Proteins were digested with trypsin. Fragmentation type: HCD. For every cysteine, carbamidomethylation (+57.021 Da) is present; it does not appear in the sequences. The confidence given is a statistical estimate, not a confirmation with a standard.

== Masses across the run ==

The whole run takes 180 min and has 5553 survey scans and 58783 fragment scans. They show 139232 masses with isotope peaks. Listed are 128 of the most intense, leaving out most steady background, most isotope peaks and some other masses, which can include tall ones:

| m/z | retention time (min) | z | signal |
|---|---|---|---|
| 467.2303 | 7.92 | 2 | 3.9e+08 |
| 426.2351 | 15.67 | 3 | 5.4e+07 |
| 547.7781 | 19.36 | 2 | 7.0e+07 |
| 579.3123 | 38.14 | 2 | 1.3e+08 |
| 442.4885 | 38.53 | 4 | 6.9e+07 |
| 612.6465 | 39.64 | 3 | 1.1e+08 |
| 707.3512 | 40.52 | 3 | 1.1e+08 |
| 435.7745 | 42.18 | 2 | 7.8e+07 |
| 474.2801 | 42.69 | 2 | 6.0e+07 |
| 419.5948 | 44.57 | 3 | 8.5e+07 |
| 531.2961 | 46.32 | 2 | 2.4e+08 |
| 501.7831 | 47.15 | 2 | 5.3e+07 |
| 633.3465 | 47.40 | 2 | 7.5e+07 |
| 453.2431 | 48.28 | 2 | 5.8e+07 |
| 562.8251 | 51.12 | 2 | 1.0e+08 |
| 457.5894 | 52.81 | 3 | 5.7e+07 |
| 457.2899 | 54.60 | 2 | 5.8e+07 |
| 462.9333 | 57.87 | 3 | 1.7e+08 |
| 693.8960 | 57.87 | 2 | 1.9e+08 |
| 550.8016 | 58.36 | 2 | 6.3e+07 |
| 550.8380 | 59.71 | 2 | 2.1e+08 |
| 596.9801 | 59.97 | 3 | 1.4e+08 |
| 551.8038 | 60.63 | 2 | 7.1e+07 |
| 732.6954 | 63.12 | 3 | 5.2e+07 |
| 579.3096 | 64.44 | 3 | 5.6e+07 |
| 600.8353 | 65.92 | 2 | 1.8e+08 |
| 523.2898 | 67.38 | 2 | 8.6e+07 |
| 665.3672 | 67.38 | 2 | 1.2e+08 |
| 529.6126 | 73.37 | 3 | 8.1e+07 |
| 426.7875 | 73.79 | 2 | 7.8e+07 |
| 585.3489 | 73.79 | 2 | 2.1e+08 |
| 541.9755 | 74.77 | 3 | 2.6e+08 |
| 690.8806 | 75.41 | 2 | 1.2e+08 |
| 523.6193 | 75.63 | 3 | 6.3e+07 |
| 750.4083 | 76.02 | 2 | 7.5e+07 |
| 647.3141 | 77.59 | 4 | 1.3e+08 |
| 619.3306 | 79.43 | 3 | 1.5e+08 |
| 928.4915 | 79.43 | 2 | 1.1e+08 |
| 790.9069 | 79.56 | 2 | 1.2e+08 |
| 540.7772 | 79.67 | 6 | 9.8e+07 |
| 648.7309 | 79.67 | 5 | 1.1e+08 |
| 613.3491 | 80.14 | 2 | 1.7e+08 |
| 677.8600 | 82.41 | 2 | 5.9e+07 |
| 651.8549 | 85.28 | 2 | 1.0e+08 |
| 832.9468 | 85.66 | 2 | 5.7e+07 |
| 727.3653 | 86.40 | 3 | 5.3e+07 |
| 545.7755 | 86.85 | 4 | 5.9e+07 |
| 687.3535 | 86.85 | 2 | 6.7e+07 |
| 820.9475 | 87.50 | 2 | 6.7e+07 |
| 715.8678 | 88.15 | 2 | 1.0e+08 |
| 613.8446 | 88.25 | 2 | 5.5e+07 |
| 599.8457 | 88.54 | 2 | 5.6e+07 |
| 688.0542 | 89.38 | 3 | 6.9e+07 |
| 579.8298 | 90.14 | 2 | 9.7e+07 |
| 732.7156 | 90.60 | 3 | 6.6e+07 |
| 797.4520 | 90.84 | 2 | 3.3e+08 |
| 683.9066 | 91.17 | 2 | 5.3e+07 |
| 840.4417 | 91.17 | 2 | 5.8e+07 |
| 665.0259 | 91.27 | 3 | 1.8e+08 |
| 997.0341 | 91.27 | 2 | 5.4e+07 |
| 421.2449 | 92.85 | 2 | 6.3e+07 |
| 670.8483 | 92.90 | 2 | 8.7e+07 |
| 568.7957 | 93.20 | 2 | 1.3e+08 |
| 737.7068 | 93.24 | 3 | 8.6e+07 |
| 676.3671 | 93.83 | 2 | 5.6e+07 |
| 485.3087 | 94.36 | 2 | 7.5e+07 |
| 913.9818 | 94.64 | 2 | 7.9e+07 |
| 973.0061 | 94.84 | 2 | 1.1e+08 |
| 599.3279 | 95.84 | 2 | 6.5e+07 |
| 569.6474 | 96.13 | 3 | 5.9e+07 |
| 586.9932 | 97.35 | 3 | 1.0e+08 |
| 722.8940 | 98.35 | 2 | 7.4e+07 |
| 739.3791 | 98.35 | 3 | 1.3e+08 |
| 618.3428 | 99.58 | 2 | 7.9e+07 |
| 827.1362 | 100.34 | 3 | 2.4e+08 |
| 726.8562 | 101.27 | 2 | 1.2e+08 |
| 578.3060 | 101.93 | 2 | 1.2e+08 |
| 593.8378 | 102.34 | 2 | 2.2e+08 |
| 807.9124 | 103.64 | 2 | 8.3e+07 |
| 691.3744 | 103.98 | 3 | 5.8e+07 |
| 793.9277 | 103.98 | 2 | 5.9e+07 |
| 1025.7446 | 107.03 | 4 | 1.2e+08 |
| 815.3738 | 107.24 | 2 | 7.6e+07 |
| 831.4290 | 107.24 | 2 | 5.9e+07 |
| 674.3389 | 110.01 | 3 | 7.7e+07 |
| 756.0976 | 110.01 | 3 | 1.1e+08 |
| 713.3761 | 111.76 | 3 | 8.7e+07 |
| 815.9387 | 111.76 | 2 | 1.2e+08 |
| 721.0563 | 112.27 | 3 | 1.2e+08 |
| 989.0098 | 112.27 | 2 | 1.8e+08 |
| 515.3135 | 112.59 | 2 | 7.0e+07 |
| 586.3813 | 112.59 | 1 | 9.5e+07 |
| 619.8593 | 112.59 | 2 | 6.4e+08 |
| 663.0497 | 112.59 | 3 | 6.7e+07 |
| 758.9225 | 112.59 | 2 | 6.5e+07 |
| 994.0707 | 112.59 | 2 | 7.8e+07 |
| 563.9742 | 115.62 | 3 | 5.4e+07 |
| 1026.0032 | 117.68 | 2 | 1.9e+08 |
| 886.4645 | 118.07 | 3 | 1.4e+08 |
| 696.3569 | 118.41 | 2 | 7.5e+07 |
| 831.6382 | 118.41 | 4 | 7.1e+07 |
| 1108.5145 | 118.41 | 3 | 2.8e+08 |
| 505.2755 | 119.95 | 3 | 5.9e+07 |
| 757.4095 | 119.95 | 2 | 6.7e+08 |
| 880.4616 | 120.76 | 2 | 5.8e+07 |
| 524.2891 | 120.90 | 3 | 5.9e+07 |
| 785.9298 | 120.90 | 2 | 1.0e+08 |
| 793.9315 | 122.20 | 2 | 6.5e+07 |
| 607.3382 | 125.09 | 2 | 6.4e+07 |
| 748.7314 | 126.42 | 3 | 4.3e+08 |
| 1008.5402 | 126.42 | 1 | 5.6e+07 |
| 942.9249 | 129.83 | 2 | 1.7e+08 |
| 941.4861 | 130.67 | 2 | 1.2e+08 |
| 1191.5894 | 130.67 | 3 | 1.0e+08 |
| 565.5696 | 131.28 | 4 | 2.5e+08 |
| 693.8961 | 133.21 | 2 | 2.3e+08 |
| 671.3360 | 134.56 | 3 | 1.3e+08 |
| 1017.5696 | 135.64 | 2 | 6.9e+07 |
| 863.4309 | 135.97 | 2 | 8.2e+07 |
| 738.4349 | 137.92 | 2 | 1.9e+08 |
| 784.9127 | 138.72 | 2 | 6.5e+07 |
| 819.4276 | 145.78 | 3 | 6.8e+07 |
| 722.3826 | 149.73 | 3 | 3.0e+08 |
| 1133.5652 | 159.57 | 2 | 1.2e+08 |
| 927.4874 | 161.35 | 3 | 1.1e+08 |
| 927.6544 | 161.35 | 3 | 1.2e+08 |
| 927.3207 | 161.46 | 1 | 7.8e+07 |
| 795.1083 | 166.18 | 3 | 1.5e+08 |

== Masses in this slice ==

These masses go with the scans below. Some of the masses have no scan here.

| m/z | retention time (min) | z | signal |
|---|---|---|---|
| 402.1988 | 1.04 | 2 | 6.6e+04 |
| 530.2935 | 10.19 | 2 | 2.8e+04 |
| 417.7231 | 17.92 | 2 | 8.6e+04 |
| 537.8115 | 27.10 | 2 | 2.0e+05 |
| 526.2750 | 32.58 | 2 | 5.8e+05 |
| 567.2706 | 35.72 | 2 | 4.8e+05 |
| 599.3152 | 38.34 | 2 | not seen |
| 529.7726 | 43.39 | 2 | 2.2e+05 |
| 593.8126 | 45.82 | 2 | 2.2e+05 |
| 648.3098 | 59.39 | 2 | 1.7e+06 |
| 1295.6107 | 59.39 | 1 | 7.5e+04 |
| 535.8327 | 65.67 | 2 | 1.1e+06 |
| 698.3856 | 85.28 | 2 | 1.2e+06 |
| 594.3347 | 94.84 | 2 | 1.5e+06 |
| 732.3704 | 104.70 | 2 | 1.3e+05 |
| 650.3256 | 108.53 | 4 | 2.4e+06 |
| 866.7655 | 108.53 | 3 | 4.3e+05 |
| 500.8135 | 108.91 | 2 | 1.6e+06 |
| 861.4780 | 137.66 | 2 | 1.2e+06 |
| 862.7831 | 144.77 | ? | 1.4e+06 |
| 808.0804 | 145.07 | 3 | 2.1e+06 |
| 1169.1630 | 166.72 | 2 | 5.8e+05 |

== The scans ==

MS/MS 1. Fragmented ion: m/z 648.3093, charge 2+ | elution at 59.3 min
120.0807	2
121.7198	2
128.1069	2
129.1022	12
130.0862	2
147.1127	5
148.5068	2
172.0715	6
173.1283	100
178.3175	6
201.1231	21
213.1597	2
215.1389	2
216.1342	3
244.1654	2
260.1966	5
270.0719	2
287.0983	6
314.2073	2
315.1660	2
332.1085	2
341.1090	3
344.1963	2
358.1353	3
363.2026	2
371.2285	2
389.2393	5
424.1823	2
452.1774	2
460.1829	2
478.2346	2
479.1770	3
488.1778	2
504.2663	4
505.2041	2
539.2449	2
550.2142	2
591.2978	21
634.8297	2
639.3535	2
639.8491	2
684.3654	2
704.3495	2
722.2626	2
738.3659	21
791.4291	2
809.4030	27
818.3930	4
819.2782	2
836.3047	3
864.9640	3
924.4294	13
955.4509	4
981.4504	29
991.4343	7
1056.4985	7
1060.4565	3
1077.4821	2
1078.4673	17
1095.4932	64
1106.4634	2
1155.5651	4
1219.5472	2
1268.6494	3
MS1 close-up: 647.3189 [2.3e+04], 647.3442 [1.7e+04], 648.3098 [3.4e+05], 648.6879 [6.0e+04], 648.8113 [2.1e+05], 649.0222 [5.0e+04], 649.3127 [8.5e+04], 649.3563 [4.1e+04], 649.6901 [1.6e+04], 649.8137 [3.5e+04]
Interpretation: SINGDAFSDEIK, firm
Assigned peaks:
120.0807	2 [immonium F]
121.7198	2 [?]
128.1069	2 [?]
129.1022	12 [y1-H2O]
130.0862	2 [y1-NH3]
147.1127	5 [y1]
148.5068	2 [?]
172.0715	6 [NG internal]
173.1283	100 [a2]
178.3175	6 [?]
201.1231	21 [b2]
213.1597	2 [?]
215.1389	2 [?]
216.1342	3 [?]
244.1654	2 [?]
260.1966	5 [y2]
270.0719	2 [?]
287.0983	6 [NGD internal]
314.2073	2 [?]
315.1660	2 [b3]
332.1085	2 [SDE internal]
341.1090	3 [?]
344.1963	2 [?]
358.1353	3 [NGDA internal]
363.2026	2 [?]
371.2285	2 [y3-H2O]
389.2393	5 [y3]
424.1823	2 [?]
452.1774	2 [?]
460.1829	2 [?]
478.2346	2 [?]
479.1770	3 [FSDE internal]
488.1778	2 [?]
504.2663	4 [y4]
505.2041	2 [?]
539.2449	2 [y10-H2O^2+]
550.2142	2 [?]
591.2978	21 [y5]
634.8297	2 [?]
639.3535	2 [?]
639.8491	2 [?]
684.3654	2 [?]
704.3495	2 [?]
722.2626	2 [?]
738.3659	21 [y6]
791.4291	2 [?]
809.4030	27 [y7]
818.3930	4 [?]
819.2782	2 [?]
836.3047	3 [?]
864.9640	3 [?]
924.4294	13 [y8]
955.4509	4 [?]
981.4504	29 [y9]
991.4343	7 [?]
1056.4985	7 [?]
1060.4565	3 [?]
1077.4821	2 [y10-H2O]
1078.4673	17 [y10-NH3]
1095.4932	64 [y10]
1106.4634	2 [?]
1155.5651	4 [?]
1219.5472	2 [?]
1268.6494	3 [?]

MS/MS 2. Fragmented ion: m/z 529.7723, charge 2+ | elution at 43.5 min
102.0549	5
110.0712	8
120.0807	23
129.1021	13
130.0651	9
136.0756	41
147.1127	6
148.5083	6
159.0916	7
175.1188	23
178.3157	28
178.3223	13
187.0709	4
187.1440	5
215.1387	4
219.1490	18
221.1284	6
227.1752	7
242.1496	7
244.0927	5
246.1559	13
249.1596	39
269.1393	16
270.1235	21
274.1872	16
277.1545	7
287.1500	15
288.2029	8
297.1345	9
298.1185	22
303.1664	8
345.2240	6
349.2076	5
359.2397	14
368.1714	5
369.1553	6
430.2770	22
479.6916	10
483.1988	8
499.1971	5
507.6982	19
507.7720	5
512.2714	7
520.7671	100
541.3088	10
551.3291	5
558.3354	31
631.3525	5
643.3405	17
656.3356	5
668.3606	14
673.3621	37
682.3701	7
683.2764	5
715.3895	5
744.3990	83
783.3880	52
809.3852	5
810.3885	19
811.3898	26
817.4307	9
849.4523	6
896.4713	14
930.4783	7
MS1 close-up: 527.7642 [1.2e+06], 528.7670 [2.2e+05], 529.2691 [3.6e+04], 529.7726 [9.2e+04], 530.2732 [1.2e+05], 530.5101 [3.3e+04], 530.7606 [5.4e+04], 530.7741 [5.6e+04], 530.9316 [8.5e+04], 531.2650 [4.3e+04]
Interpretation: QWADQALAR, firm
Assigned peaks:
102.0549	5 [?]
110.0712	8 [?]
120.0807	23 [?]
129.1021	13 [?]
130.0651	9 [?]
136.0756	41 [?]
147.1127	6 [?]
148.5083	6 [?]
159.0916	7 [immonium W]
175.1188	23 [y1]
178.3157	28 [?]
178.3223	13 [?]
187.0709	4 [AD internal]
187.1440	5 [?]
215.1387	4 [?]
219.1490	18 [?]
221.1284	6 [?]
227.1752	7 [?]
242.1496	7 [?]
244.0927	5 [DQ internal]
246.1559	13 [y2]
249.1596	39 [?]
269.1393	16 [?]
270.1235	21 [?]
274.1872	16 [?]
277.1545	7 [?]
287.1500	15 [a2]
288.2029	8 [?]
297.1345	9 [b2-H2O]
298.1185	22 [b2-NH3]
303.1664	8 [?]
345.2240	6 [?]
349.2076	5 [?]
359.2397	14 [y3]
368.1714	5 [b3-H2O]
369.1553	6 [b3-NH3]
430.2770	22 [y4]
479.6916	10 [?]
483.1988	8 [b4-H2O]
499.1971	5 [?]
507.6982	19 [?]
507.7720	5 [?]
512.2714	7 [?]
520.7671	100 [p-H2O^2+]
541.3088	10 [y5-NH3]
551.3291	5 [?]
558.3354	31 [y5]
631.3525	5 [?]
643.3405	17 [?]
656.3356	5 [y6-NH3]
668.3606	14 [?]
673.3621	37 [y6]
682.3701	7 [?]
683.2764	5 [b6-NH3]
715.3895	5 [?]
744.3990	83 [y7]
783.3880	52 [?]
809.3852	5 [?]
810.3885	19 [?]
811.3898	26 [?]
817.4307	9 [?]
849.4523	6 [?]
896.4713	14 [?]
930.4783	7 [y8]

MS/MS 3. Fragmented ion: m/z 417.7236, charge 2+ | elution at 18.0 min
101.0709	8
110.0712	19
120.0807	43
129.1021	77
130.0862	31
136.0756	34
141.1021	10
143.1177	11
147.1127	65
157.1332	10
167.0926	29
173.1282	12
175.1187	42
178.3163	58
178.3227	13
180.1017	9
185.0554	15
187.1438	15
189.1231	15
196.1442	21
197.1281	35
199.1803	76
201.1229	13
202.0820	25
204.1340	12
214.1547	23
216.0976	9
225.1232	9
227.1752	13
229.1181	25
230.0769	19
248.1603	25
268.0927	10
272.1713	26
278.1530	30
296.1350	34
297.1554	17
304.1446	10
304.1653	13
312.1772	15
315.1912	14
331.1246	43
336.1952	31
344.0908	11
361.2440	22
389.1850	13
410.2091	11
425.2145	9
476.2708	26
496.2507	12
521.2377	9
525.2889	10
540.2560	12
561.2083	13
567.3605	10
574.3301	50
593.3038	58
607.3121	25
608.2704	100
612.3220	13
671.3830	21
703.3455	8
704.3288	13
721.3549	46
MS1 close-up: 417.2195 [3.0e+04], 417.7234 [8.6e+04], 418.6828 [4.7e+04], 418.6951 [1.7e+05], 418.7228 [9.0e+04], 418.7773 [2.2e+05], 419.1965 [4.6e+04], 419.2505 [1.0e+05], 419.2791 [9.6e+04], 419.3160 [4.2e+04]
Interpretation: LLSNEMK, tentative; or LISNEMK, tentative
The sequence fits with Ile and with Leu.
Assigned peaks (best match):
101.0709	8 [?]
110.0712	19 [?]
120.0807	43 [?]
129.1021	77 [y1-H2O]
130.0862	31 [y1-NH3]
136.0756	34 [?]
141.1021	10 [?]
143.1177	11 [?]
147.1127	65 [y1]
157.1332	10 [?]
167.0926	29 [?]
173.1282	12 [?]
175.1187	42 [?]
178.3163	58 [?]
178.3227	13 [?]
180.1017	9 [?]
185.0554	15 [?]
187.1438	15 [?]
189.1231	15 [?]
196.1442	21 [?]
197.1281	35 [?]
199.1803	76 [a2]
201.1229	13 [?]
202.0820	25 [?]
204.1340	12 [?]
214.1547	23 [?]
216.0976	9 [?]
225.1232	9 [?]
227.1752	13 [b2]
229.1181	25 [?]
230.0769	19 [?]
248.1603	25 [?]
268.0927	10 [?]
272.1713	26 [?]
278.1530	30 [y2]
296.1350	34 [?]
297.1554	17 [?]
304.1446	10 [?]
304.1653	13 [?]
312.1772	15 [?]
315.1912	14 [?]
331.1246	43 [SNE internal]
336.1952	31 [?]
344.0908	11 [?]
361.2440	22 [?]
389.1850	13 [y3-H2O]
410.2091	11 [?]
425.2145	9 [?]
476.2708	26 [?]
496.2507	12 [?]
521.2377	9 [y4]
525.2889	10 [?]
540.2560	12 [?]
561.2083	13 [?]
567.3605	10 [?]
574.3301	50 [?]
593.3038	58 [?]
607.3121	25 [?]
608.2704	100 [y5]
612.3220	13 [?]
671.3830	21 [?]
703.3455	8 [y6-H2O]
704.3288	13 [y6-NH3]
721.3549	46 [y6]

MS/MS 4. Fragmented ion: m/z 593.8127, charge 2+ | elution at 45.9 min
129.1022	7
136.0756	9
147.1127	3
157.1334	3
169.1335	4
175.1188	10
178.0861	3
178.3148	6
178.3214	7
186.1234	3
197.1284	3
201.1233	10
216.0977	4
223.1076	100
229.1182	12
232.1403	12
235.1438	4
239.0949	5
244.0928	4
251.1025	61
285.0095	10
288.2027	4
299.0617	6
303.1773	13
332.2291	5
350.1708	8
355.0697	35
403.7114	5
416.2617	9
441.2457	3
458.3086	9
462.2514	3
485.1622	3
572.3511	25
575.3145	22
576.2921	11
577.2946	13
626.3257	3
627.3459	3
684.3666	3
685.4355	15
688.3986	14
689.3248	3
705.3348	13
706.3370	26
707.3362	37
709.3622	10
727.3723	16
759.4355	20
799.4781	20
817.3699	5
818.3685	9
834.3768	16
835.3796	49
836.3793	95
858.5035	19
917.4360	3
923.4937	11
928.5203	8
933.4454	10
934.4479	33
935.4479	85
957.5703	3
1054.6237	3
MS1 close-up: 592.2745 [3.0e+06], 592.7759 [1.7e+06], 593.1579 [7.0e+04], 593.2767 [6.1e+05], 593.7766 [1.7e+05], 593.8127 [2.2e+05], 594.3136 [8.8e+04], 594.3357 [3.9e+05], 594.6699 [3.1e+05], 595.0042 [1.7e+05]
Interpretation: GSNENINGLIR, good
Assigned peaks:
129.1022	7 [?]
136.0756	9 [?]
147.1127	3 [?]
157.1334	3 [?]
169.1335	4 [?]
175.1188	10 [y1]
178.0861	3 [?]
178.3148	6 [?]
178.3214	7 [?]
186.1234	3 [?]
197.1284	3 [?]
201.1233	10 [?]
216.0977	4 [?]
223.1076	100 [?]
229.1182	12 [?]
232.1403	12 [?]
235.1438	4 [?]
239.0949	5 [?]
244.0928	4 [?]
251.1025	61 [?]
285.0095	10 [?]
288.2027	4 [y2]
299.0617	6 [?]
303.1773	13 [?]
332.2291	5 [?]
350.1708	8 [?]
355.0697	35 [?]
403.7114	5 [?]
416.2617	9 [?]
441.2457	3 [?]
458.3086	9 [y4]
462.2514	3 [?]
485.1622	3 [b5-NH3]
572.3511	25 [y5]
575.3145	22 [?]
576.2921	11 [?]
577.2946	13 [?]
626.3257	3 [?]
627.3459	3 [?]
684.3666	3 [?]
685.4355	15 [y6]
688.3986	14 [?]
689.3248	3 [?]
705.3348	13 [?]
706.3370	26 [?]
707.3362	37 [?]
709.3622	10 [?]
727.3723	16 [?]
759.4355	20 [?]
799.4781	20 [y7]
817.3699	5 [?]
818.3685	9 [?]
834.3768	16 [?]
835.3796	49 [?]
836.3793	95 [?]
858.5035	19 [?]
917.4360	3 [?]
923.4937	11 [?]
928.5203	8 [y8]
933.4454	10 [?]
934.4479	33 [?]
935.4479	85 [?]
957.5703	3 [?]
1054.6237	3 [?]
Looks chimeric with: SYVEECLAGR/2 at m/z 592.27, with 232.14 is y2, 251.10 is b2, 303.18 is y3, 350.17 is b3, 416.26 is y4, 576.29 is y5, 705.33 is y6, 834.38 is y7, 933.45 is y8

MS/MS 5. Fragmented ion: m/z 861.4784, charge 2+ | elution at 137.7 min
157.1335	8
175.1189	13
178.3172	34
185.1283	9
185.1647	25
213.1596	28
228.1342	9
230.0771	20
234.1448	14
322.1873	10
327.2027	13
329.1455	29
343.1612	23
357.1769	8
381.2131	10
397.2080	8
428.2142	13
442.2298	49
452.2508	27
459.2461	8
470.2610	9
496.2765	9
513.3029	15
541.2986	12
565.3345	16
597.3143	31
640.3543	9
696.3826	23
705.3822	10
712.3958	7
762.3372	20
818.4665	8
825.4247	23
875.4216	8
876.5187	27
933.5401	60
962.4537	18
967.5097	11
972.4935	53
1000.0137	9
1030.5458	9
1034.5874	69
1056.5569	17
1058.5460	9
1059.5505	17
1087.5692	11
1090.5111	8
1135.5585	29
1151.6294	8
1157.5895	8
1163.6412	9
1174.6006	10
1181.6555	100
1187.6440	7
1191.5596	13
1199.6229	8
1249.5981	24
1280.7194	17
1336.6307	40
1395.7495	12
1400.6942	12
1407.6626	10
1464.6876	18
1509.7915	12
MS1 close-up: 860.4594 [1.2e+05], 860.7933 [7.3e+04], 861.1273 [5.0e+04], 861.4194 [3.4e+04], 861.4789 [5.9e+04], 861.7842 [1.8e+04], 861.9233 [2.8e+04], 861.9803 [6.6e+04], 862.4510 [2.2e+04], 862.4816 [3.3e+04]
Interpretation: VLNDVFTGPTLIAFSK, firm
Assigned peaks:
157.1335	8 [IA-CO internal]
175.1189	13 [?]
178.3172	34 [?]
185.1283	9 [IA internal]
185.1647	25 [a2]
213.1596	28 [b2]
228.1342	9 [LN internal]
230.0771	20 [ND internal]
234.1448	14 [y2]
322.1873	10 [?]
327.2027	13 [b3]
329.1455	29 [NDV internal]
343.1612	23 [LND internal]
357.1769	8 [TGPT internal]
381.2131	10 [y3]
397.2080	8 [?]
428.2142	13 [?]
442.2298	49 [b4]
452.2508	27 [y4]
459.2461	8 [?]
470.2610	9 [?]
496.2765	9 [?]
513.3029	15 [a5]
541.2986	12 [b5]
565.3345	16 [y5]
597.3143	31 [?]
640.3543	9 [?]
696.3826	23 [?]
705.3822	10 [?]
712.3958	7 [?]
762.3372	20 [?]
818.4665	8 [?]
825.4247	23 [?]
875.4216	8 [?]
876.5187	27 [y8]
933.5401	60 [y9]
962.4537	18 [?]
967.5097	11 [?]
972.4935	53 [?]
1000.0137	9 [?]
1030.5458	9 [?]
1034.5874	69 [y10]
1056.5569	17 [?]
1058.5460	9 [?]
1059.5505	17 [?]
1087.5692	11 [?]
1090.5111	8 [?]
1135.5585	29 [?]
1151.6294	8 [?]
1157.5895	8 [?]
1163.6412	9 [y11-H2O]
1174.6006	10 [?]
1181.6555	100 [y11]
1187.6440	7 [?]
1191.5596	13 [?]
1199.6229	8 [?]
1249.5981	24 [?]
1280.7194	17 [y12]
1336.6307	40 [?]
1395.7495	12 [y13]
1400.6942	12 [?]
1407.6626	10 [?]
1464.6876	18 [?]
1509.7915	12 [y14]

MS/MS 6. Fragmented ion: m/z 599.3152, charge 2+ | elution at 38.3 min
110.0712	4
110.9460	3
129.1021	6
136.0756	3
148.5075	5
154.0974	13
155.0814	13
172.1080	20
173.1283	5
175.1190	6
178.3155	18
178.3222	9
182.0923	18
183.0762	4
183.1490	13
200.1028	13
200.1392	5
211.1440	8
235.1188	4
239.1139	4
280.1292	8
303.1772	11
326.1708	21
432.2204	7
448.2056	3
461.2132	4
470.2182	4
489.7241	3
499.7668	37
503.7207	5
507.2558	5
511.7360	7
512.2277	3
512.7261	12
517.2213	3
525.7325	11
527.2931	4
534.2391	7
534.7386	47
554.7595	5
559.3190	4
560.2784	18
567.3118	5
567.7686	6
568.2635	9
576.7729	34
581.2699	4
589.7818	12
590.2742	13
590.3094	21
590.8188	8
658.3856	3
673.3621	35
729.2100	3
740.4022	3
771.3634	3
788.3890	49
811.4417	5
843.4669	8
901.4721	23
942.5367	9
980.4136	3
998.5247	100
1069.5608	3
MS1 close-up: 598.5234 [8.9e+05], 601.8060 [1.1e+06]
Interpretation: QAPLDLQEQR, firm
Assigned peaks:
110.0712	4 [?]
110.9460	3 [?]
129.1021	6 [?]
136.0756	3 [?]
148.5075	5 [?]
154.0974	13 [?]
155.0814	13 [?]
172.1080	20 [a2]
173.1283	5 [?]
175.1190	6 [y1]
178.3155	18 [?]
178.3222	9 [?]
182.0923	18 [b2-H2O]
183.0762	4 [b2-NH3]
183.1490	13 [PL-CO internal]
200.1028	13 [b2]
200.1392	5 [?]
211.1440	8 [PL internal]
235.1188	4 [?]
239.1139	4 [?]
280.1292	8 [b3-NH3]
303.1772	11 [y2]
326.1708	21 [PLD internal]
432.2204	7 [y3]
448.2056	3 [?]
461.2132	4 [?]
470.2182	4 [?]
489.7241	3 [?]
499.7668	37 [y8^2+]
503.7207	5 [?]
507.2558	5 [b5-H2O]
511.7360	7 [?]
512.2277	3 [?]
512.7261	12 [?]
517.2213	3 [?]
525.7325	11 [?]
527.2931	4 [?]
534.2391	7 [?]
534.7386	47 [?]
554.7595	5 [?]
559.3190	4 [?]
560.2784	18 [y4]
567.3118	5 [PLDLQ internal]
567.7686	6 [?]
568.2635	9 [?]
576.7729	34 [?]
581.2699	4 [?]
589.7818	12 [?]
590.2742	13 [?]
590.3094	21 [p-H2O^2+]
590.8188	8 [?]
658.3856	3 [?]
673.3621	35 [y5]
729.2100	3 [?]
740.4022	3 [?]
771.3634	3 [y6-NH3]
788.3890	49 [y6]
811.4417	5 [?]
843.4669	8 [?]
901.4721	23 [y7]
942.5367	9 [?]
980.4136	3 [?]
998.5247	100 [y8]
1069.5608	3 [y9]

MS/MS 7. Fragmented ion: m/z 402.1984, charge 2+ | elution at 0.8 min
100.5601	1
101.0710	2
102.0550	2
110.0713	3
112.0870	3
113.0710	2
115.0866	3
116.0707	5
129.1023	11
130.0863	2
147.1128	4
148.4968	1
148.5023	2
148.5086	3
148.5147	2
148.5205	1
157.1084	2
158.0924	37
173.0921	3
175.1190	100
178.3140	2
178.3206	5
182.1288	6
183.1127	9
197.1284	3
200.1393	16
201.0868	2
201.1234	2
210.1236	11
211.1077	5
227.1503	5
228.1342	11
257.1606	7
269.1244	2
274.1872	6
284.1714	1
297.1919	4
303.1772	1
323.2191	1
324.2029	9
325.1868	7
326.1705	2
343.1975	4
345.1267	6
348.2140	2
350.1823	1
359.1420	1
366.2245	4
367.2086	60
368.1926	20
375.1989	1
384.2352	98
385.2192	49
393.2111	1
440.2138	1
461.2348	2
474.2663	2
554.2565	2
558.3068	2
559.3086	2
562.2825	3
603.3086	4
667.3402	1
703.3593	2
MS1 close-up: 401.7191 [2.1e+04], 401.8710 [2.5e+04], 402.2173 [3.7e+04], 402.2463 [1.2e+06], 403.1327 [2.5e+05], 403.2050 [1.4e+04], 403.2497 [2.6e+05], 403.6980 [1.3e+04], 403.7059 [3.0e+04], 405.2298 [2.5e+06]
Interpretation: AEEVAER, speculative
Assigned peaks:
100.5601	1 [?]
101.0710	2 [?]
102.0550	2 [immonium E]
110.0713	3 [?]
112.0870	3 [immonium R-NH3]
113.0710	2 [?]
115.0866	3 [?]
116.0707	5 [?]
129.1023	11 [?]
130.0863	2 [?]
147.1128	4 [?]
148.4968	1 [?]
148.5023	2 [?]
148.5086	3 [?]
148.5147	2 [?]
148.5205	1 [?]
157.1084	2 [y1-H2O]
158.0924	37 [y1-NH3]
173.0921	3 [a2]
175.1190	100 [y1]
178.3140	2 [?]
178.3206	5 [?]
182.1288	6 [?]
183.1127	9 [?]
197.1284	3 [?]
200.1393	16 [?]
201.0868	2 [b2]
201.1234	2 [?]
210.1236	11 [?]
211.1077	5 [?]
227.1503	5 [?]
228.1342	11 [?]
257.1606	7 [?]
269.1244	2 [?]
274.1872	6 [?]
284.1714	1 [?]
297.1919	4 [?]
303.1772	1 [?]
323.2191	1 [?]
324.2029	9 [?]
325.1868	7 [?]
326.1705	2 [?]
343.1975	4 [?]
345.1267	6 [?]
348.2140	2 [?]
350.1823	1 [?]
359.1420	1 [?]
366.2245	4 [?]
367.2086	60 [?]
368.1926	20 [?]
375.1989	1 [y3]
384.2352	98 [?]
385.2192	49 [?]
393.2111	1 [?]
440.2138	1 [?]
461.2348	2 [?]
474.2663	2 [y4]
554.2565	2 [?]
558.3068	2 [?]
559.3086	2 [?]
562.2825	3 [?]
603.3086	4 [y5]
667.3402	1 [?]
703.3593	2 [?]

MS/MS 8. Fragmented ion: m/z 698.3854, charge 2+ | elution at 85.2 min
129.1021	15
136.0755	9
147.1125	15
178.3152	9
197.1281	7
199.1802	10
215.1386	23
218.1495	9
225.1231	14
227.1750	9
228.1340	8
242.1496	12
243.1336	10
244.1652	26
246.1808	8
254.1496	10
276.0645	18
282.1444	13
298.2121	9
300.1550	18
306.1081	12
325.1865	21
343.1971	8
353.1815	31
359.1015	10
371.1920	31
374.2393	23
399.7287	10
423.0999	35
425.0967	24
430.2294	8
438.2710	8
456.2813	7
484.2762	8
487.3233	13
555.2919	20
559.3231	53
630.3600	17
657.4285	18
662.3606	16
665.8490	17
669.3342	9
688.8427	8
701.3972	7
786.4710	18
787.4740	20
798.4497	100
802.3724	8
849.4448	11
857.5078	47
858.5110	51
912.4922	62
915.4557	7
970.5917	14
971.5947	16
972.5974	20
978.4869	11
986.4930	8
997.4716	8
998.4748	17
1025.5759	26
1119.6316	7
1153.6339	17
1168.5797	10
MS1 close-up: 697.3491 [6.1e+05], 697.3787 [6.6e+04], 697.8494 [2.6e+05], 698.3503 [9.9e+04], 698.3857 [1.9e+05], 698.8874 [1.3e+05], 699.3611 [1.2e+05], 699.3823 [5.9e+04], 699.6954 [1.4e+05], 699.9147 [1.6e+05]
Interpretation: ELGAINPAAPAFPK, firm
Assigned peaks:
129.1021	15 [y1-H2O]
136.0755	9 [?]
147.1125	15 [y1]
178.3152	9 [?]
197.1281	7 [?]
199.1802	10 [?]
215.1386	23 [a2]
218.1495	9 [?]
225.1231	14 [b2-H2O]
227.1750	9 [?]
228.1340	8 [IN internal]
242.1496	12 [LGA internal]
243.1336	10 [b2]
244.1652	26 [y2]
246.1808	8 [?]
254.1496	10 [?]
276.0645	18 [?]
282.1444	13 [b3-H2O]
298.2121	9 [?]
300.1550	18 [b3]
306.1081	12 [?]
325.1865	21 [INP internal]
343.1971	8 [a4]
353.1815	31 [b4-H2O]
359.1015	10 [?]
371.1920	31 [b4]
374.2393	23 [?]
399.7287	10 [y8^2+]
423.0999	35 [?]
425.0967	24 [?]
430.2294	8 [?]
438.2710	8 [?]
456.2813	7 [a5]
484.2762	8 [b5]
487.3233	13 [?]
555.2919	20 [PAAPAF internal]
559.3231	53 [y5]
630.3600	17 [y6]
657.4285	18 [?]
662.3606	16 [?]
665.8490	17 [?]
669.3342	9 [?]
688.8427	8 [?]
701.3972	7 [y7]
786.4710	18 [?]
787.4740	20 [?]
798.4497	100 [y8]
802.3724	8 [?]
849.4448	11 [?]
857.5078	47 [?]
858.5110	51 [?]
912.4922	62 [y9]
915.4557	7 [?]
970.5917	14 [?]
971.5947	16 [?]
972.5974	20 [?]
978.4869	11 [?]
986.4930	8 [?]
997.4716	8 [?]
998.4748	17 [?]
1025.5759	26 [y10]
1119.6316	7 [?]
1153.6339	17 [y12]
1168.5797	10 [?]
Looks chimeric with: CDM[+15.9949]IAEGIIGAVK/2 at m/z 696.85, with 246.18 is y2, 276.06 is b2, 374.24 is y4, 423.10 is b3, 487.32 is y5, 657.43 is y7, 786.47 is y8, 857.51 is y9, 970.59 is y10

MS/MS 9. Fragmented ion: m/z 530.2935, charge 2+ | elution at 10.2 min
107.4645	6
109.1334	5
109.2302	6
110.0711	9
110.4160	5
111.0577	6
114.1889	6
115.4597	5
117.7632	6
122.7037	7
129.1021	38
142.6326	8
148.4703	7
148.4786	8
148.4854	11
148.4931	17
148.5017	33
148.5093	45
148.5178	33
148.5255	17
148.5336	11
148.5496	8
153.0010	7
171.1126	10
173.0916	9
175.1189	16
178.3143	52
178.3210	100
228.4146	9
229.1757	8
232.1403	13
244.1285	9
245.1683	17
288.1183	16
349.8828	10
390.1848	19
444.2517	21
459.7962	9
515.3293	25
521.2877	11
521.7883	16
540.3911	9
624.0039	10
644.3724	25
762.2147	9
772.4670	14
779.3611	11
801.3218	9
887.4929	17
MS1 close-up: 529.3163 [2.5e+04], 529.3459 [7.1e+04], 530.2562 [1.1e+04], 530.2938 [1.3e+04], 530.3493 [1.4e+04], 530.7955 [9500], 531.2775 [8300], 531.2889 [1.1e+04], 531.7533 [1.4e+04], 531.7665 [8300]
Interpretation: TADKEAIVGR, fair; or TADKEALVGR, speculative
The sequence fits with Ile and with Leu.
Assigned peaks (best match):
107.4645	6 [?]
109.1334	5 [?]
109.2302	6 [?]
110.0711	9 [?]
110.4160	5 [?]
111.0577	6 [?]
114.1889	6 [?]
115.4597	5 [?]
117.7632	6 [?]
122.7037	7 [?]
129.1021	38 [?]
142.6326	8 [?]
148.4703	7 [?]
148.4786	8 [?]
148.4854	11 [?]
148.4931	17 [?]
148.5017	33 [?]
148.5093	45 [?]
148.5178	33 [?]
148.5255	17 [?]
148.5336	11 [?]
148.5496	8 [?]
153.0010	7 [?]
171.1126	10 [?]
173.0916	9 [b2]
175.1189	16 [y1]
178.3143	52 [?]
178.3210	100 [?]
228.4146	9 [?]
229.1757	8 [?]
232.1403	13 [y2]
244.1285	9 [?]
245.1683	17 [?]
288.1183	16 [b3]
349.8828	10 [?]
390.1848	19 [?]
444.2517	21 [y8^2+]
459.7962	9 [?]
515.3293	25 [y5]
521.2877	11 [p-H2O^2+]
521.7883	16 [?]
540.3911	9 [?]
624.0039	10 [?]
644.3724	25 [y6]
762.2147	9 [?]
772.4670	14 [y7]
779.3611	11 [?]
801.3218	9 [?]
887.4929	17 [y8]

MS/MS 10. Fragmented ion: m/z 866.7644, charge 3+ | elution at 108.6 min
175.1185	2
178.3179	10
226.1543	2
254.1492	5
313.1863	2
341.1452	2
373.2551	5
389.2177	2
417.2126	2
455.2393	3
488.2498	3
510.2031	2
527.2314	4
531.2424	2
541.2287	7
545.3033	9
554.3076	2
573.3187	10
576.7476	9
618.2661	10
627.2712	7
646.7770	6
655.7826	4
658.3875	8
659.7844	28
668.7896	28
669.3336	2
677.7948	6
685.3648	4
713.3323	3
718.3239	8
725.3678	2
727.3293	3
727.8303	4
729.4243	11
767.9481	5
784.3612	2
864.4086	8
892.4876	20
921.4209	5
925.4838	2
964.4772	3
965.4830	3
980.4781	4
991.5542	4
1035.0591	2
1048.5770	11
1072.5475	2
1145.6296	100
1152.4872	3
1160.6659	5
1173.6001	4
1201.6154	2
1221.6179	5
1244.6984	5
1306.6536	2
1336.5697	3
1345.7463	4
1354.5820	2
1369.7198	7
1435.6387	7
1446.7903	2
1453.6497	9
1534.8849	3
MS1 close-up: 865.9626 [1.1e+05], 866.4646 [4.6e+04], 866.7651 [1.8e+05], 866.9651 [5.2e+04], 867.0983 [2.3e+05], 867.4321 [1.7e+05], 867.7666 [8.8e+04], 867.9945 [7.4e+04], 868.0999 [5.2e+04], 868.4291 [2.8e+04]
Interpretation: GFIHVDDHCATTVPGVYAIGDVVR, firm
Assigned peaks:
175.1185	2 [y1]
178.3179	10 [?]
226.1543	2 [?]
254.1492	5 [VPG internal]
313.1863	2 [?]
341.1452	2 [?]
373.2551	5 [y3]
389.2177	2 [?]
417.2126	2 [PGVY internal]
455.2393	3 [b4]
488.2498	3 [PGVYA internal]
510.2031	2 [?]
527.2314	4 [?]
531.2424	2 [?]
541.2287	7 [b9^2+]
545.3033	9 [y5]
554.3076	2 [b5]
573.3187	10 [y11^2+]
576.7476	9 [b10^2+]
618.2661	10 [b11-H2O^2+]
627.2712	7 [b11^2+]
646.7770	6 [?]
655.7826	4 [?]
658.3875	8 [y6]
659.7844	28 [?]
668.7896	28 [b12-H2O^2+]
669.3336	2 [b6]
677.7948	6 [b12^2+]
685.3648	4 [?]
713.3323	3 [?]
718.3239	8 [b13-H2O^2+]
725.3678	2 [?]
727.3293	3 [b13^2+]
727.8303	4 [b13^2+ 13C]
729.4243	11 [y7]
767.9481	5 [?]
784.3612	2 [b7]
864.4086	8 [?]
892.4876	20 [y8]
921.4209	5 [b8]
925.4838	2 [?]
964.4772	3 [?]
965.4830	3 [y18^2+]
980.4781	4 [?]
991.5542	4 [y9]
1035.0591	2 [?]
1048.5770	11 [y10]
1072.5475	2 [?]
1145.6296	100 [y11]
1152.4872	3 [b10]
1160.6659	5 [?]
1173.6001	4 [?]
1201.6154	2 [?]
1221.6179	5 [?]
1244.6984	5 [y12]
1306.6536	2 [?]
1336.5697	3 [b12-H2O]
1345.7463	4 [y13]
1354.5820	2 [b12]
1369.7198	7 [?]
1435.6387	7 [b13-H2O]
1446.7903	2 [y14]
1453.6497	9 [b13]
1534.8849	3 [?]
Looks chimeric with: ETQMDNVQVGQPVTFTVDALNHR/3 at m/z 867.09, with 725.37 is y6, 925.48 is y8, 1072.55 is y9, 1173.60 is y10, 1369.72 is y12

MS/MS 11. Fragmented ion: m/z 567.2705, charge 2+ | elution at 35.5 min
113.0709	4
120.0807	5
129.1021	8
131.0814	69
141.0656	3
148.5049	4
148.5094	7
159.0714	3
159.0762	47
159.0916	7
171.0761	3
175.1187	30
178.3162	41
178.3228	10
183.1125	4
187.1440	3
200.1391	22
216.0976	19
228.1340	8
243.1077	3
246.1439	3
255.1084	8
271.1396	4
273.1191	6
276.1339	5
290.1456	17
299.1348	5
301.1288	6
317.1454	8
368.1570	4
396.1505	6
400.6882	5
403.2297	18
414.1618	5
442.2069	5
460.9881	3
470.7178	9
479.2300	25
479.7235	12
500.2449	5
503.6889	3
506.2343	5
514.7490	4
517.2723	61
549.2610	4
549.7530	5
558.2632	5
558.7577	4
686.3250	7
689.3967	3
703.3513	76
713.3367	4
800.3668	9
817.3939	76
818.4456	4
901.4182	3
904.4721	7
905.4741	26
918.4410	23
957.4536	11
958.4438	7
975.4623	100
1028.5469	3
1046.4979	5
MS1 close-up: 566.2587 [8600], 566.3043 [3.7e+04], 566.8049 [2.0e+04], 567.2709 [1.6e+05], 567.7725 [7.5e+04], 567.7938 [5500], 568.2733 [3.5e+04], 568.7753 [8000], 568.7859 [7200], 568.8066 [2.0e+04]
Interpretation: SAGTNWNIDR, firm
Assigned peaks:
113.0709	4 [?]
120.0807	5 [?]
129.1021	8 [?]
131.0814	69 [a2]
141.0656	3 [b2-H2O]
148.5049	4 [?]
148.5094	7 [?]
159.0714	3 [?]
159.0762	47 [b2]
159.0916	7 [immonium W]
171.0761	3 [?]
175.1187	30 [y1]
178.3162	41 [?]
178.3228	10 [?]
183.1125	4 [?]
187.1440	3 [?]
200.1391	22 [NI-CO internal]
216.0976	19 [b3]
228.1340	8 [NI internal]
243.1077	3 [?]
246.1439	3 [?]
255.1084	8 [?]
271.1396	4 [?]
273.1191	6 [y2-NH3]
276.1339	5 [?]
290.1456	17 [y2]
299.1348	5 [b4-H2O]
301.1288	6 [NW internal]
317.1454	8 [b4]
368.1570	4 [?]
396.1505	6 [?]
400.6882	5 [y6-NH3^2+]
403.2297	18 [y3]
414.1618	5 [b5-NH3]
442.2069	5 [?]
460.9881	3 [?]
470.7178	9 [?]
479.2300	25 [y8-H2O^2+]
479.7235	12 [y8-NH3^2+]
500.2449	5 [y4-NH3]
503.6889	3 [?]
506.2343	5 [?]
514.7490	4 [y9-H2O^2+]
517.2723	61 [y4]
549.2610	4 [?]
549.7530	5 [?]
558.2632	5 [p-H2O^2+]
558.7577	4 [p-NH3^2+]
686.3250	7 [y5-NH3]
689.3967	3 [?]
703.3513	76 [y5]
713.3367	4 [?]
800.3668	9 [y6-NH3]
817.3939	76 [y6]
818.4456	4 [?]
901.4182	3 [y7-NH3]
904.4721	7 [?]
905.4741	26 [?]
918.4410	23 [y7]
957.4536	11 [y8-H2O]
958.4438	7 [y8-NH3]
975.4623	100 [y8]
1028.5469	3 [?]
1046.4979	5 [y9]

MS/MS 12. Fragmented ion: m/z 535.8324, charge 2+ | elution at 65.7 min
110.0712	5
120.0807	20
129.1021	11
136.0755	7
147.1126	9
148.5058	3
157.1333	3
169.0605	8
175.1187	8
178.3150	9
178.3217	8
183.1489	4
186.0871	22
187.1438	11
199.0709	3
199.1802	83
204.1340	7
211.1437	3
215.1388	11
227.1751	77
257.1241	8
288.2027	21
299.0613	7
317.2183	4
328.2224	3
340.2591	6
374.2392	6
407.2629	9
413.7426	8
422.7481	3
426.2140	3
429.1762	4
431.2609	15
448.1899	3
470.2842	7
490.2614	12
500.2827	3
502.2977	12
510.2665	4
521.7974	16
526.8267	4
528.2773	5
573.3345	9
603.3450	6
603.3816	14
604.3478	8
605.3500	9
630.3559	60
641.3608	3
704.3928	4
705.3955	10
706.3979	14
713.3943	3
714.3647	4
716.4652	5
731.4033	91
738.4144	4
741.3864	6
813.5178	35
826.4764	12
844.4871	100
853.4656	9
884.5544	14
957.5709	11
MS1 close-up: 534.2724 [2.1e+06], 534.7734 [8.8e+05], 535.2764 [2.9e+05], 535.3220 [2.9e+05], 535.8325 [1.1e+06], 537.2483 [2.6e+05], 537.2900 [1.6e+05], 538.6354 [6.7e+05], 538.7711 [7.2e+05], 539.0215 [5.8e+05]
Interpretation: LLLTGAAGGLGK, tentative; or ILLTGAAGGLGK, tentative
The sequence fits with Ile and with Leu.
Assigned peaks (best match):
110.0712	5 [?]
120.0807	20 [?]
129.1021	11 [y1-H2O]
136.0755	7 [?]
147.1126	9 [y1]
148.5058	3 [?]
157.1333	3 [?]
169.0605	8 [?]
175.1187	8 [?]
178.3150	9 [?]
178.3217	8 [?]
183.1489	4 [?]
186.0871	22 [?]
187.1438	11 [LT-CO internal]
199.0709	3 [?]
199.1802	83 [a2]
204.1340	7 [y2]
211.1437	3 [?]
215.1388	11 [LT internal]
227.1751	77 [b2]
257.1241	8 [?]
288.2027	21 [?]
299.0613	7 [?]
317.2183	4 [y3]
328.2224	3 [LLT internal]
340.2591	6 [b3]
374.2392	6 [y4]
407.2629	9 [?]
413.7426	8 [y10-H2O^2+]
422.7481	3 [y10^2+]
426.2140	3 [?]
429.1762	4 [?]
431.2609	15 [y5]
448.1899	3 [?]
470.2842	7 [y11-H2O^2+]
490.2614	12 [?]
500.2827	3 [?]
502.2977	12 [y6]
510.2665	4 [?]
521.7974	16 [?]
526.8267	4 [p-H2O^2+]
528.2773	5 [?]
573.3345	9 [y7]
603.3450	6 [?]
603.3816	14 [?]
604.3478	8 [?]
605.3500	9 [?]
630.3559	60 [y8]
641.3608	3 [?]
704.3928	4 [?]
705.3955	10 [?]
706.3979	14 [?]
713.3943	3 [y9-H2O]
714.3647	4 [?]
716.4652	5 [?]
731.4033	91 [y9]
738.4144	4 [?]
741.3864	6 [?]
813.5178	35 [?]
826.4764	12 [y10-H2O]
844.4871	100 [y10]
853.4656	9 [?]
884.5544	14 [?]
957.5709	11 [y11]
Looks chimeric with: GQAPLTLTLR/2 at m/z 535.32, with 175.12 is y1, 186.09 is b2, 257.12 is b3, 288.20 is y2, 603.38 is y5, 716.47 is y6, 813.52 is y7, 884.55 is y8

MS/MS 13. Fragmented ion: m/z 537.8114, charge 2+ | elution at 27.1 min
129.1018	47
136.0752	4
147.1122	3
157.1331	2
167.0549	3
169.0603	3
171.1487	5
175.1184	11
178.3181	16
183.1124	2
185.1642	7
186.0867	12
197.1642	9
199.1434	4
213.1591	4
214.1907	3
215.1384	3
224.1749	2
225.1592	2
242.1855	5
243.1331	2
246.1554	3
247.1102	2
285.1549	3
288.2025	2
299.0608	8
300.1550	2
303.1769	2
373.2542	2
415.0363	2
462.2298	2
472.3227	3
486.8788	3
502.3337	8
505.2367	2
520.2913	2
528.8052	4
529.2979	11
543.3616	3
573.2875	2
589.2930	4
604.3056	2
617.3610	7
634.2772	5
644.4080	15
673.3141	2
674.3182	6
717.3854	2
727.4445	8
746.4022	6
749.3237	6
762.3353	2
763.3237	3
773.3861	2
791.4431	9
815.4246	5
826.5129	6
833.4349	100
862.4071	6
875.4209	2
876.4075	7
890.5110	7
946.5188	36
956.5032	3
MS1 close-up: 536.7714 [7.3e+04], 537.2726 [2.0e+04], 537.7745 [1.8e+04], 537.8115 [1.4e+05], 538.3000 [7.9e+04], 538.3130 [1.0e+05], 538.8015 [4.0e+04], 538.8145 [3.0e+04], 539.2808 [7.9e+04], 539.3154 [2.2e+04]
Interpretation: KISEDTLIR, firm
Assigned peaks:
129.1018	47 [?]
136.0752	4 [?]
147.1122	3 [?]
157.1331	2 [?]
167.0549	3 [?]
169.0603	3 [?]
171.1487	5 [?]
175.1184	11 [y1]
178.3181	16 [?]
183.1124	2 [?]
185.1642	7 [?]
186.0867	12 [?]
197.1642	9 [?]
199.1434	4 [?]
213.1591	4 [?]
214.1907	3 [a2]
215.1384	3 [TL internal]
224.1749	2 [b2-H2O]
225.1592	2 [b2-NH3]
242.1855	5 [b2]
243.1331	2 [?]
246.1554	3 [?]
247.1102	2 [?]
285.1549	3 [?]
288.2025	2 [y2]
299.0608	8 [?]
300.1550	2 [?]
303.1769	2 [?]
373.2542	2 [?]
415.0363	2 [?]
462.2298	2 [?]
472.3227	3 [?]
486.8788	3 [?]
502.3337	8 [y4]
505.2367	2 [?]
520.2913	2 [?]
528.8052	4 [p-H2O^2+]
529.2979	11 [p-NH3^2+]
543.3616	3 [?]
573.2875	2 [b5]
589.2930	4 [?]
604.3056	2 [?]
617.3610	7 [y5]
634.2772	5 [?]
644.4080	15 [?]
673.3141	2 [?]
674.3182	6 [?]
717.3854	2 [?]
727.4445	8 [?]
746.4022	6 [y6]
749.3237	6 [?]
762.3353	2 [?]
763.3237	3 [?]
773.3861	2 [?]
791.4431	9 [?]
815.4246	5 [y7-H2O]
826.5129	6 [?]
833.4349	100 [y7]
862.4071	6 [?]
875.4209	2 [?]
876.4075	7 [?]
890.5110	7 [?]
946.5188	36 [y8]
956.5032	3 [?]
Looks chimeric with: GQVM[+15.9949]TAVVVR/2 at m/z 538.30, with 186.09 is b2, 285.15 is b3, 373.25 is y3, 472.32 is y4, 543.36 is y5, 644.41 is y6, 791.44 is y7, 890.51 is y8

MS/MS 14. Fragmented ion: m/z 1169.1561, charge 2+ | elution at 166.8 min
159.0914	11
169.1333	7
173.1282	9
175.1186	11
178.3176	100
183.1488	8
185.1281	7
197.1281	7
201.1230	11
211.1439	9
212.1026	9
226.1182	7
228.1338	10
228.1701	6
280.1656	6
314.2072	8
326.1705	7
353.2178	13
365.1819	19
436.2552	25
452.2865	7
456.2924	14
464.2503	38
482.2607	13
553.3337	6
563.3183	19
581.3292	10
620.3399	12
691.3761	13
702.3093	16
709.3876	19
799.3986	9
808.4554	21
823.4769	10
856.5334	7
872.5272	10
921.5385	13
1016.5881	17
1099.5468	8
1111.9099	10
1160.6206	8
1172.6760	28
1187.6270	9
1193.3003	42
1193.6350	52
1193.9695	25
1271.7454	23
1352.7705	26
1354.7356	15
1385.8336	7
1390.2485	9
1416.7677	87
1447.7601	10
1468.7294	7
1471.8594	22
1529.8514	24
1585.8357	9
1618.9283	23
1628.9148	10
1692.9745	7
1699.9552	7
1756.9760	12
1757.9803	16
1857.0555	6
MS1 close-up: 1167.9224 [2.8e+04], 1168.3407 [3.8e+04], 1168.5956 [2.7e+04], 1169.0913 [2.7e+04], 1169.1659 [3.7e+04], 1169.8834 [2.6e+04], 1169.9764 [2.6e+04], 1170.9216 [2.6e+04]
Interpretation: QFQTN[+0.9840]VFSIVGVTQALFPALR, tentative; or QFQTNVFSIVGVTQALFPALR isolated at M+1, speculative; or QFQTNVFSLVGVTQALFPALR isolated at M+1, speculative; or QFQ[+0.9840]TNVFSIVGVTQALFPALR, speculative
Assigned peaks (best match):
159.0914	11 [?]
169.1333	7 [?]
173.1282	9 [?]
175.1186	11 [y1]
178.3176	100 [?]
183.1488	8 [?]
185.1281	7 [?]
197.1281	7 [?]
201.1230	11 [?]
211.1439	9 [?]
212.1026	9 [?]
226.1182	7 [?]
228.1338	10 [?]
228.1701	6 [?]
280.1656	6 [?]
314.2072	8 [?]
326.1705	7 [?]
353.2178	13 [?]
365.1819	19 [?]
436.2552	25 [?]
452.2865	7 [?]
456.2924	14 [y4]
464.2503	38 [?]
482.2607	13 [?]
553.3337	6 [?]
563.3183	19 [?]
581.3292	10 [?]
620.3399	12 [?]
691.3761	13 [?]
702.3093	16 [b6-NH3]
709.3876	19 [?]
799.3986	9 [?]
808.4554	21 [?]
823.4769	10 [?]
856.5334	7 [?]
872.5272	10 [?]
921.5385	13 [?]
1016.5881	17 [y9]
1099.5468	8 [?]
1111.9099	10 [?]
1160.6206	8 [p-NH3^2+]
1172.6760	28 [y11]
1187.6270	9 [?]
1193.3003	42 [?]
1193.6350	52 [?]
1193.9695	25 [?]
1271.7454	23 [y12]
1352.7705	26 [?]
1354.7356	15 [?]
1385.8336	7 [?]
1390.2485	9 [?]
1416.7677	87 [?]
1447.7601	10 [?]
1468.7294	7 [?]
1471.8594	22 [y14]
1529.8514	24 [?]
1585.8357	9 [?]
1618.9283	23 [y15]
1628.9148	10 [?]
1692.9745	7 [?]
1699.9552	7 [?]
1756.9760	12 [?]
1757.9803	16 [?]
1857.0555	6 [?]

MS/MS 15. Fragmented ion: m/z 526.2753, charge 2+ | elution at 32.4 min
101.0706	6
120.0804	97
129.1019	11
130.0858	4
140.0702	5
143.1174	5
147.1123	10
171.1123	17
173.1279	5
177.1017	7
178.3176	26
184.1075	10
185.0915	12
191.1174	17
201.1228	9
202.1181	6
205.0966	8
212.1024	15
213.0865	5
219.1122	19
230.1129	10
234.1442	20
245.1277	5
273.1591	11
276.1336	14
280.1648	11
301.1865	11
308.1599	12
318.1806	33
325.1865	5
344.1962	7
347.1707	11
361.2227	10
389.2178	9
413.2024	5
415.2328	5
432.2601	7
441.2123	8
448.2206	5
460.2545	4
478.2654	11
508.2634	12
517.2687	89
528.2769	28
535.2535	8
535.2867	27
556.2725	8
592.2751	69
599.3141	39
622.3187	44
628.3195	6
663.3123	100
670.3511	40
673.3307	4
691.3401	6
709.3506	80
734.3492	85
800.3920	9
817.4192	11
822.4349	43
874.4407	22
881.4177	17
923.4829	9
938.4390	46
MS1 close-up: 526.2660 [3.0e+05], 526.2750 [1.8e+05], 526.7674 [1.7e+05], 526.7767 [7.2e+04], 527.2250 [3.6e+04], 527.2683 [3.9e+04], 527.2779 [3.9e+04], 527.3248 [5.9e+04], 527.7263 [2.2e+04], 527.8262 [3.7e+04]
Interpretation: QTLSSGPFSK, firm
Assigned peaks:
101.0706	6 [a1]
120.0804	97 [immonium F]
129.1019	11 [y1-H2O]
130.0858	4 [y1-NH3]
140.0702	5 [?]
143.1174	5 [?]
147.1123	10 [y1]
171.1123	17 [?]
173.1279	5 [?]
177.1017	7 [?]
178.3176	26 [?]
184.1075	10 [?]
185.0915	12 [?]
191.1174	17 [?]
201.1228	9 [?]
202.1181	6 [a2]
205.0966	8 [?]
212.1024	15 [b2-H2O]
213.0865	5 [b2-NH3]
219.1122	19 [?]
230.1129	10 [b2]
234.1442	20 [y2]
245.1277	5 [?]
273.1591	11 [?]
276.1336	14 [?]
280.1648	11 [?]
301.1865	11 [?]
308.1599	12 [?]
318.1806	33 [?]
325.1865	5 [b3-H2O]
344.1962	7 [?]
347.1707	11 [?]
361.2227	10 [?]
389.2178	9 [?]
413.2024	5 [b4-NH3]
415.2328	5 [?]
432.2601	7 [?]
441.2123	8 [?]
448.2206	5 [?]
460.2545	4 [y4-H2O]
478.2654	11 [y4]
508.2634	12 [?]
517.2687	89 [?]
528.2769	28 [?]
535.2535	8 [?]
535.2867	27 [y5]
556.2725	8 [b6-H2O]
592.2751	69 [?]
599.3141	39 [?]
622.3187	44 [y6]
628.3195	6 [?]
663.3123	100 [?]
670.3511	40 [?]
673.3307	4 [?]
691.3401	6 [y7-H2O]
709.3506	80 [y7]
734.3492	85 [?]
800.3920	9 [b8-H2O]
817.4192	11 [?]
822.4349	43 [y8]
874.4407	22 [?]
881.4177	17 [?]
923.4829	9 [y9]
938.4390	46 [?]
Looks chimeric with: LGFAAGSM[+15.9949]GPK/2 at m/z 526.27, with 171.11 is b2, 301.19 is y3, 318.18 is b3, 389.22 is b4, 448.22 is y4, 535.25 is y5, 592.28 is y6, 663.31 is y7, 734.35 is y8, 881.42 is y9, 938.44 is y10

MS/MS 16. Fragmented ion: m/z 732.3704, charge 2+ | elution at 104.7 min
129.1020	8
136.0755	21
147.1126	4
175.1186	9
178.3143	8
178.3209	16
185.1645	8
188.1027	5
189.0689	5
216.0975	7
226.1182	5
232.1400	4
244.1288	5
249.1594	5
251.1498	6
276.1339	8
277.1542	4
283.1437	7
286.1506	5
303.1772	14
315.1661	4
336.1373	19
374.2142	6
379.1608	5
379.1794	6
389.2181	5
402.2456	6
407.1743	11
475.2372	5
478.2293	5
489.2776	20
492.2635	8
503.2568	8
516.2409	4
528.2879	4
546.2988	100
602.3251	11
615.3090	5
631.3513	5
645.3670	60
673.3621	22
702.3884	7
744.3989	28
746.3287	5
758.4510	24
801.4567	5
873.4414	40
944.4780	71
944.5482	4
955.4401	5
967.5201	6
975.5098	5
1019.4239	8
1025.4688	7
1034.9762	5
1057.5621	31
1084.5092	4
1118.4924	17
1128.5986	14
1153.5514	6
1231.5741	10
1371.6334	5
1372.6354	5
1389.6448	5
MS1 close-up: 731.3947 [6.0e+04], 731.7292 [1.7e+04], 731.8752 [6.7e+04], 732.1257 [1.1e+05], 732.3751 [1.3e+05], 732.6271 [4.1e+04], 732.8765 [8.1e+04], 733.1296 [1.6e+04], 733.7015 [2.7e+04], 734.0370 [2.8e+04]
Interpretation: MGFALAEAAVEAGAR, firm
Assigned peaks:
129.1020	8 [?]
136.0755	21 [?]
147.1126	4 [?]
175.1186	9 [y1]
178.3143	8 [?]
178.3209	16 [?]
185.1645	8 [?]
188.1027	5 [?]
189.0689	5 [b2]
216.0975	7 [?]
226.1182	5 [?]
232.1400	4 [?]
244.1288	5 [?]
249.1594	5 [?]
251.1498	6 [?]
276.1339	8 [GFA internal]
277.1542	4 [?]
283.1437	7 [?]
286.1506	5 [y3-NH3]
303.1772	14 [y3]
315.1661	4 [?]
336.1373	19 [b3]
374.2142	6 [y4]
379.1608	5 [?]
379.1794	6 [a4]
389.2181	5 [GFAL internal]
402.2456	6 [?]
407.1743	11 [b4]
475.2372	5 [?]
478.2293	5 [?]
489.2776	20 [?]
492.2635	8 [?]
503.2568	8 [y5]
516.2409	4 [?]
528.2879	4 [?]
546.2988	100 [?]
602.3251	11 [y6]
615.3090	5 [?]
631.3513	5 [?]
645.3670	60 [?]
673.3621	22 [y7]
702.3884	7 [?]
744.3989	28 [y8]
746.3287	5 [?]
758.4510	24 [?]
801.4567	5 [?]
873.4414	40 [y9]
944.4780	71 [y10]
944.5482	4 [?]
955.4401	5 [?]
967.5201	6 [?]
975.5098	5 [?]
1019.4239	8 [?]
1025.4688	7 [?]
1034.9762	5 [?]
1057.5621	31 [y11]
1084.5092	4 [?]
1118.4924	17 [?]
1128.5986	14 [y12]
1153.5514	6 [?]
1231.5741	10 [?]
1371.6334	5 [?]
1372.6354	5 [?]
1389.6448	5 [?]
Looks chimeric with: NTYVMHSEGVLSAYKDNASVIVGSVAGR/4 at m/z 731.87, with 216.10 is b2, 232.14 is y2, 379.16 is b3, 402.25 is y4, 478.23 is b4, 489.28 is y5, 546.30 is y6, 645.37 is y7, 746.33 is b6, 758.45 is y8, 944.55 is y10, 1019.42 is b9, 1118.49 is b10, 1231.57 is b11, 1389.64 is b13

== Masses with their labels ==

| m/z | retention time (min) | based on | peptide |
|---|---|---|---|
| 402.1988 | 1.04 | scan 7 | AEEVAER (only a guess) |
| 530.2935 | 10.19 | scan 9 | TADKEAIVGR (I or L uncertain) |
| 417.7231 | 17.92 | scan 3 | LLSNEMK (I or L uncertain) |
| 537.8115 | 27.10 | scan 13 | KISEDTLIR |
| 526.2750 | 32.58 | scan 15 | QTLSSGPFSK |
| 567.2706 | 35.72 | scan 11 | SAGTNWNIDR |
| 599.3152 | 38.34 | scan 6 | QAPLDLQEQR |
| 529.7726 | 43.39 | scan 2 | QWADQALAR |
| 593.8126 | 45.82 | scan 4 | GSNENINGLIR |
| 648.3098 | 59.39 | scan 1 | SINGDAFSDEIK |
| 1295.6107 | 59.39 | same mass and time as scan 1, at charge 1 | SINGDAFSDEIK |
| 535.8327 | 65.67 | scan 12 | LLLTGAAGGLGK (I or L uncertain) |
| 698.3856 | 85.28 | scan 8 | ELGAINPAAPAFPK |
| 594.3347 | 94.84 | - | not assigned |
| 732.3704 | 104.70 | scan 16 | MGFALAEAAVEAGAR |
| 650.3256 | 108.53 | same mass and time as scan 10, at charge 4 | GFIHVDDHCATTVPGVYAIGDVVR |
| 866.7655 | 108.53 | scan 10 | GFIHVDDHCATTVPGVYAIGDVVR |
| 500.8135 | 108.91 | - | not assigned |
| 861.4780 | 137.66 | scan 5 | VLNDVFTGPTLIAFSK |
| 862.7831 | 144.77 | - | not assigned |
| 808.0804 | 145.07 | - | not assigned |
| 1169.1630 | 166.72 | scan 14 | QFQTN[+0.9840]VFSIVGVTQALFPALR (only a guess) |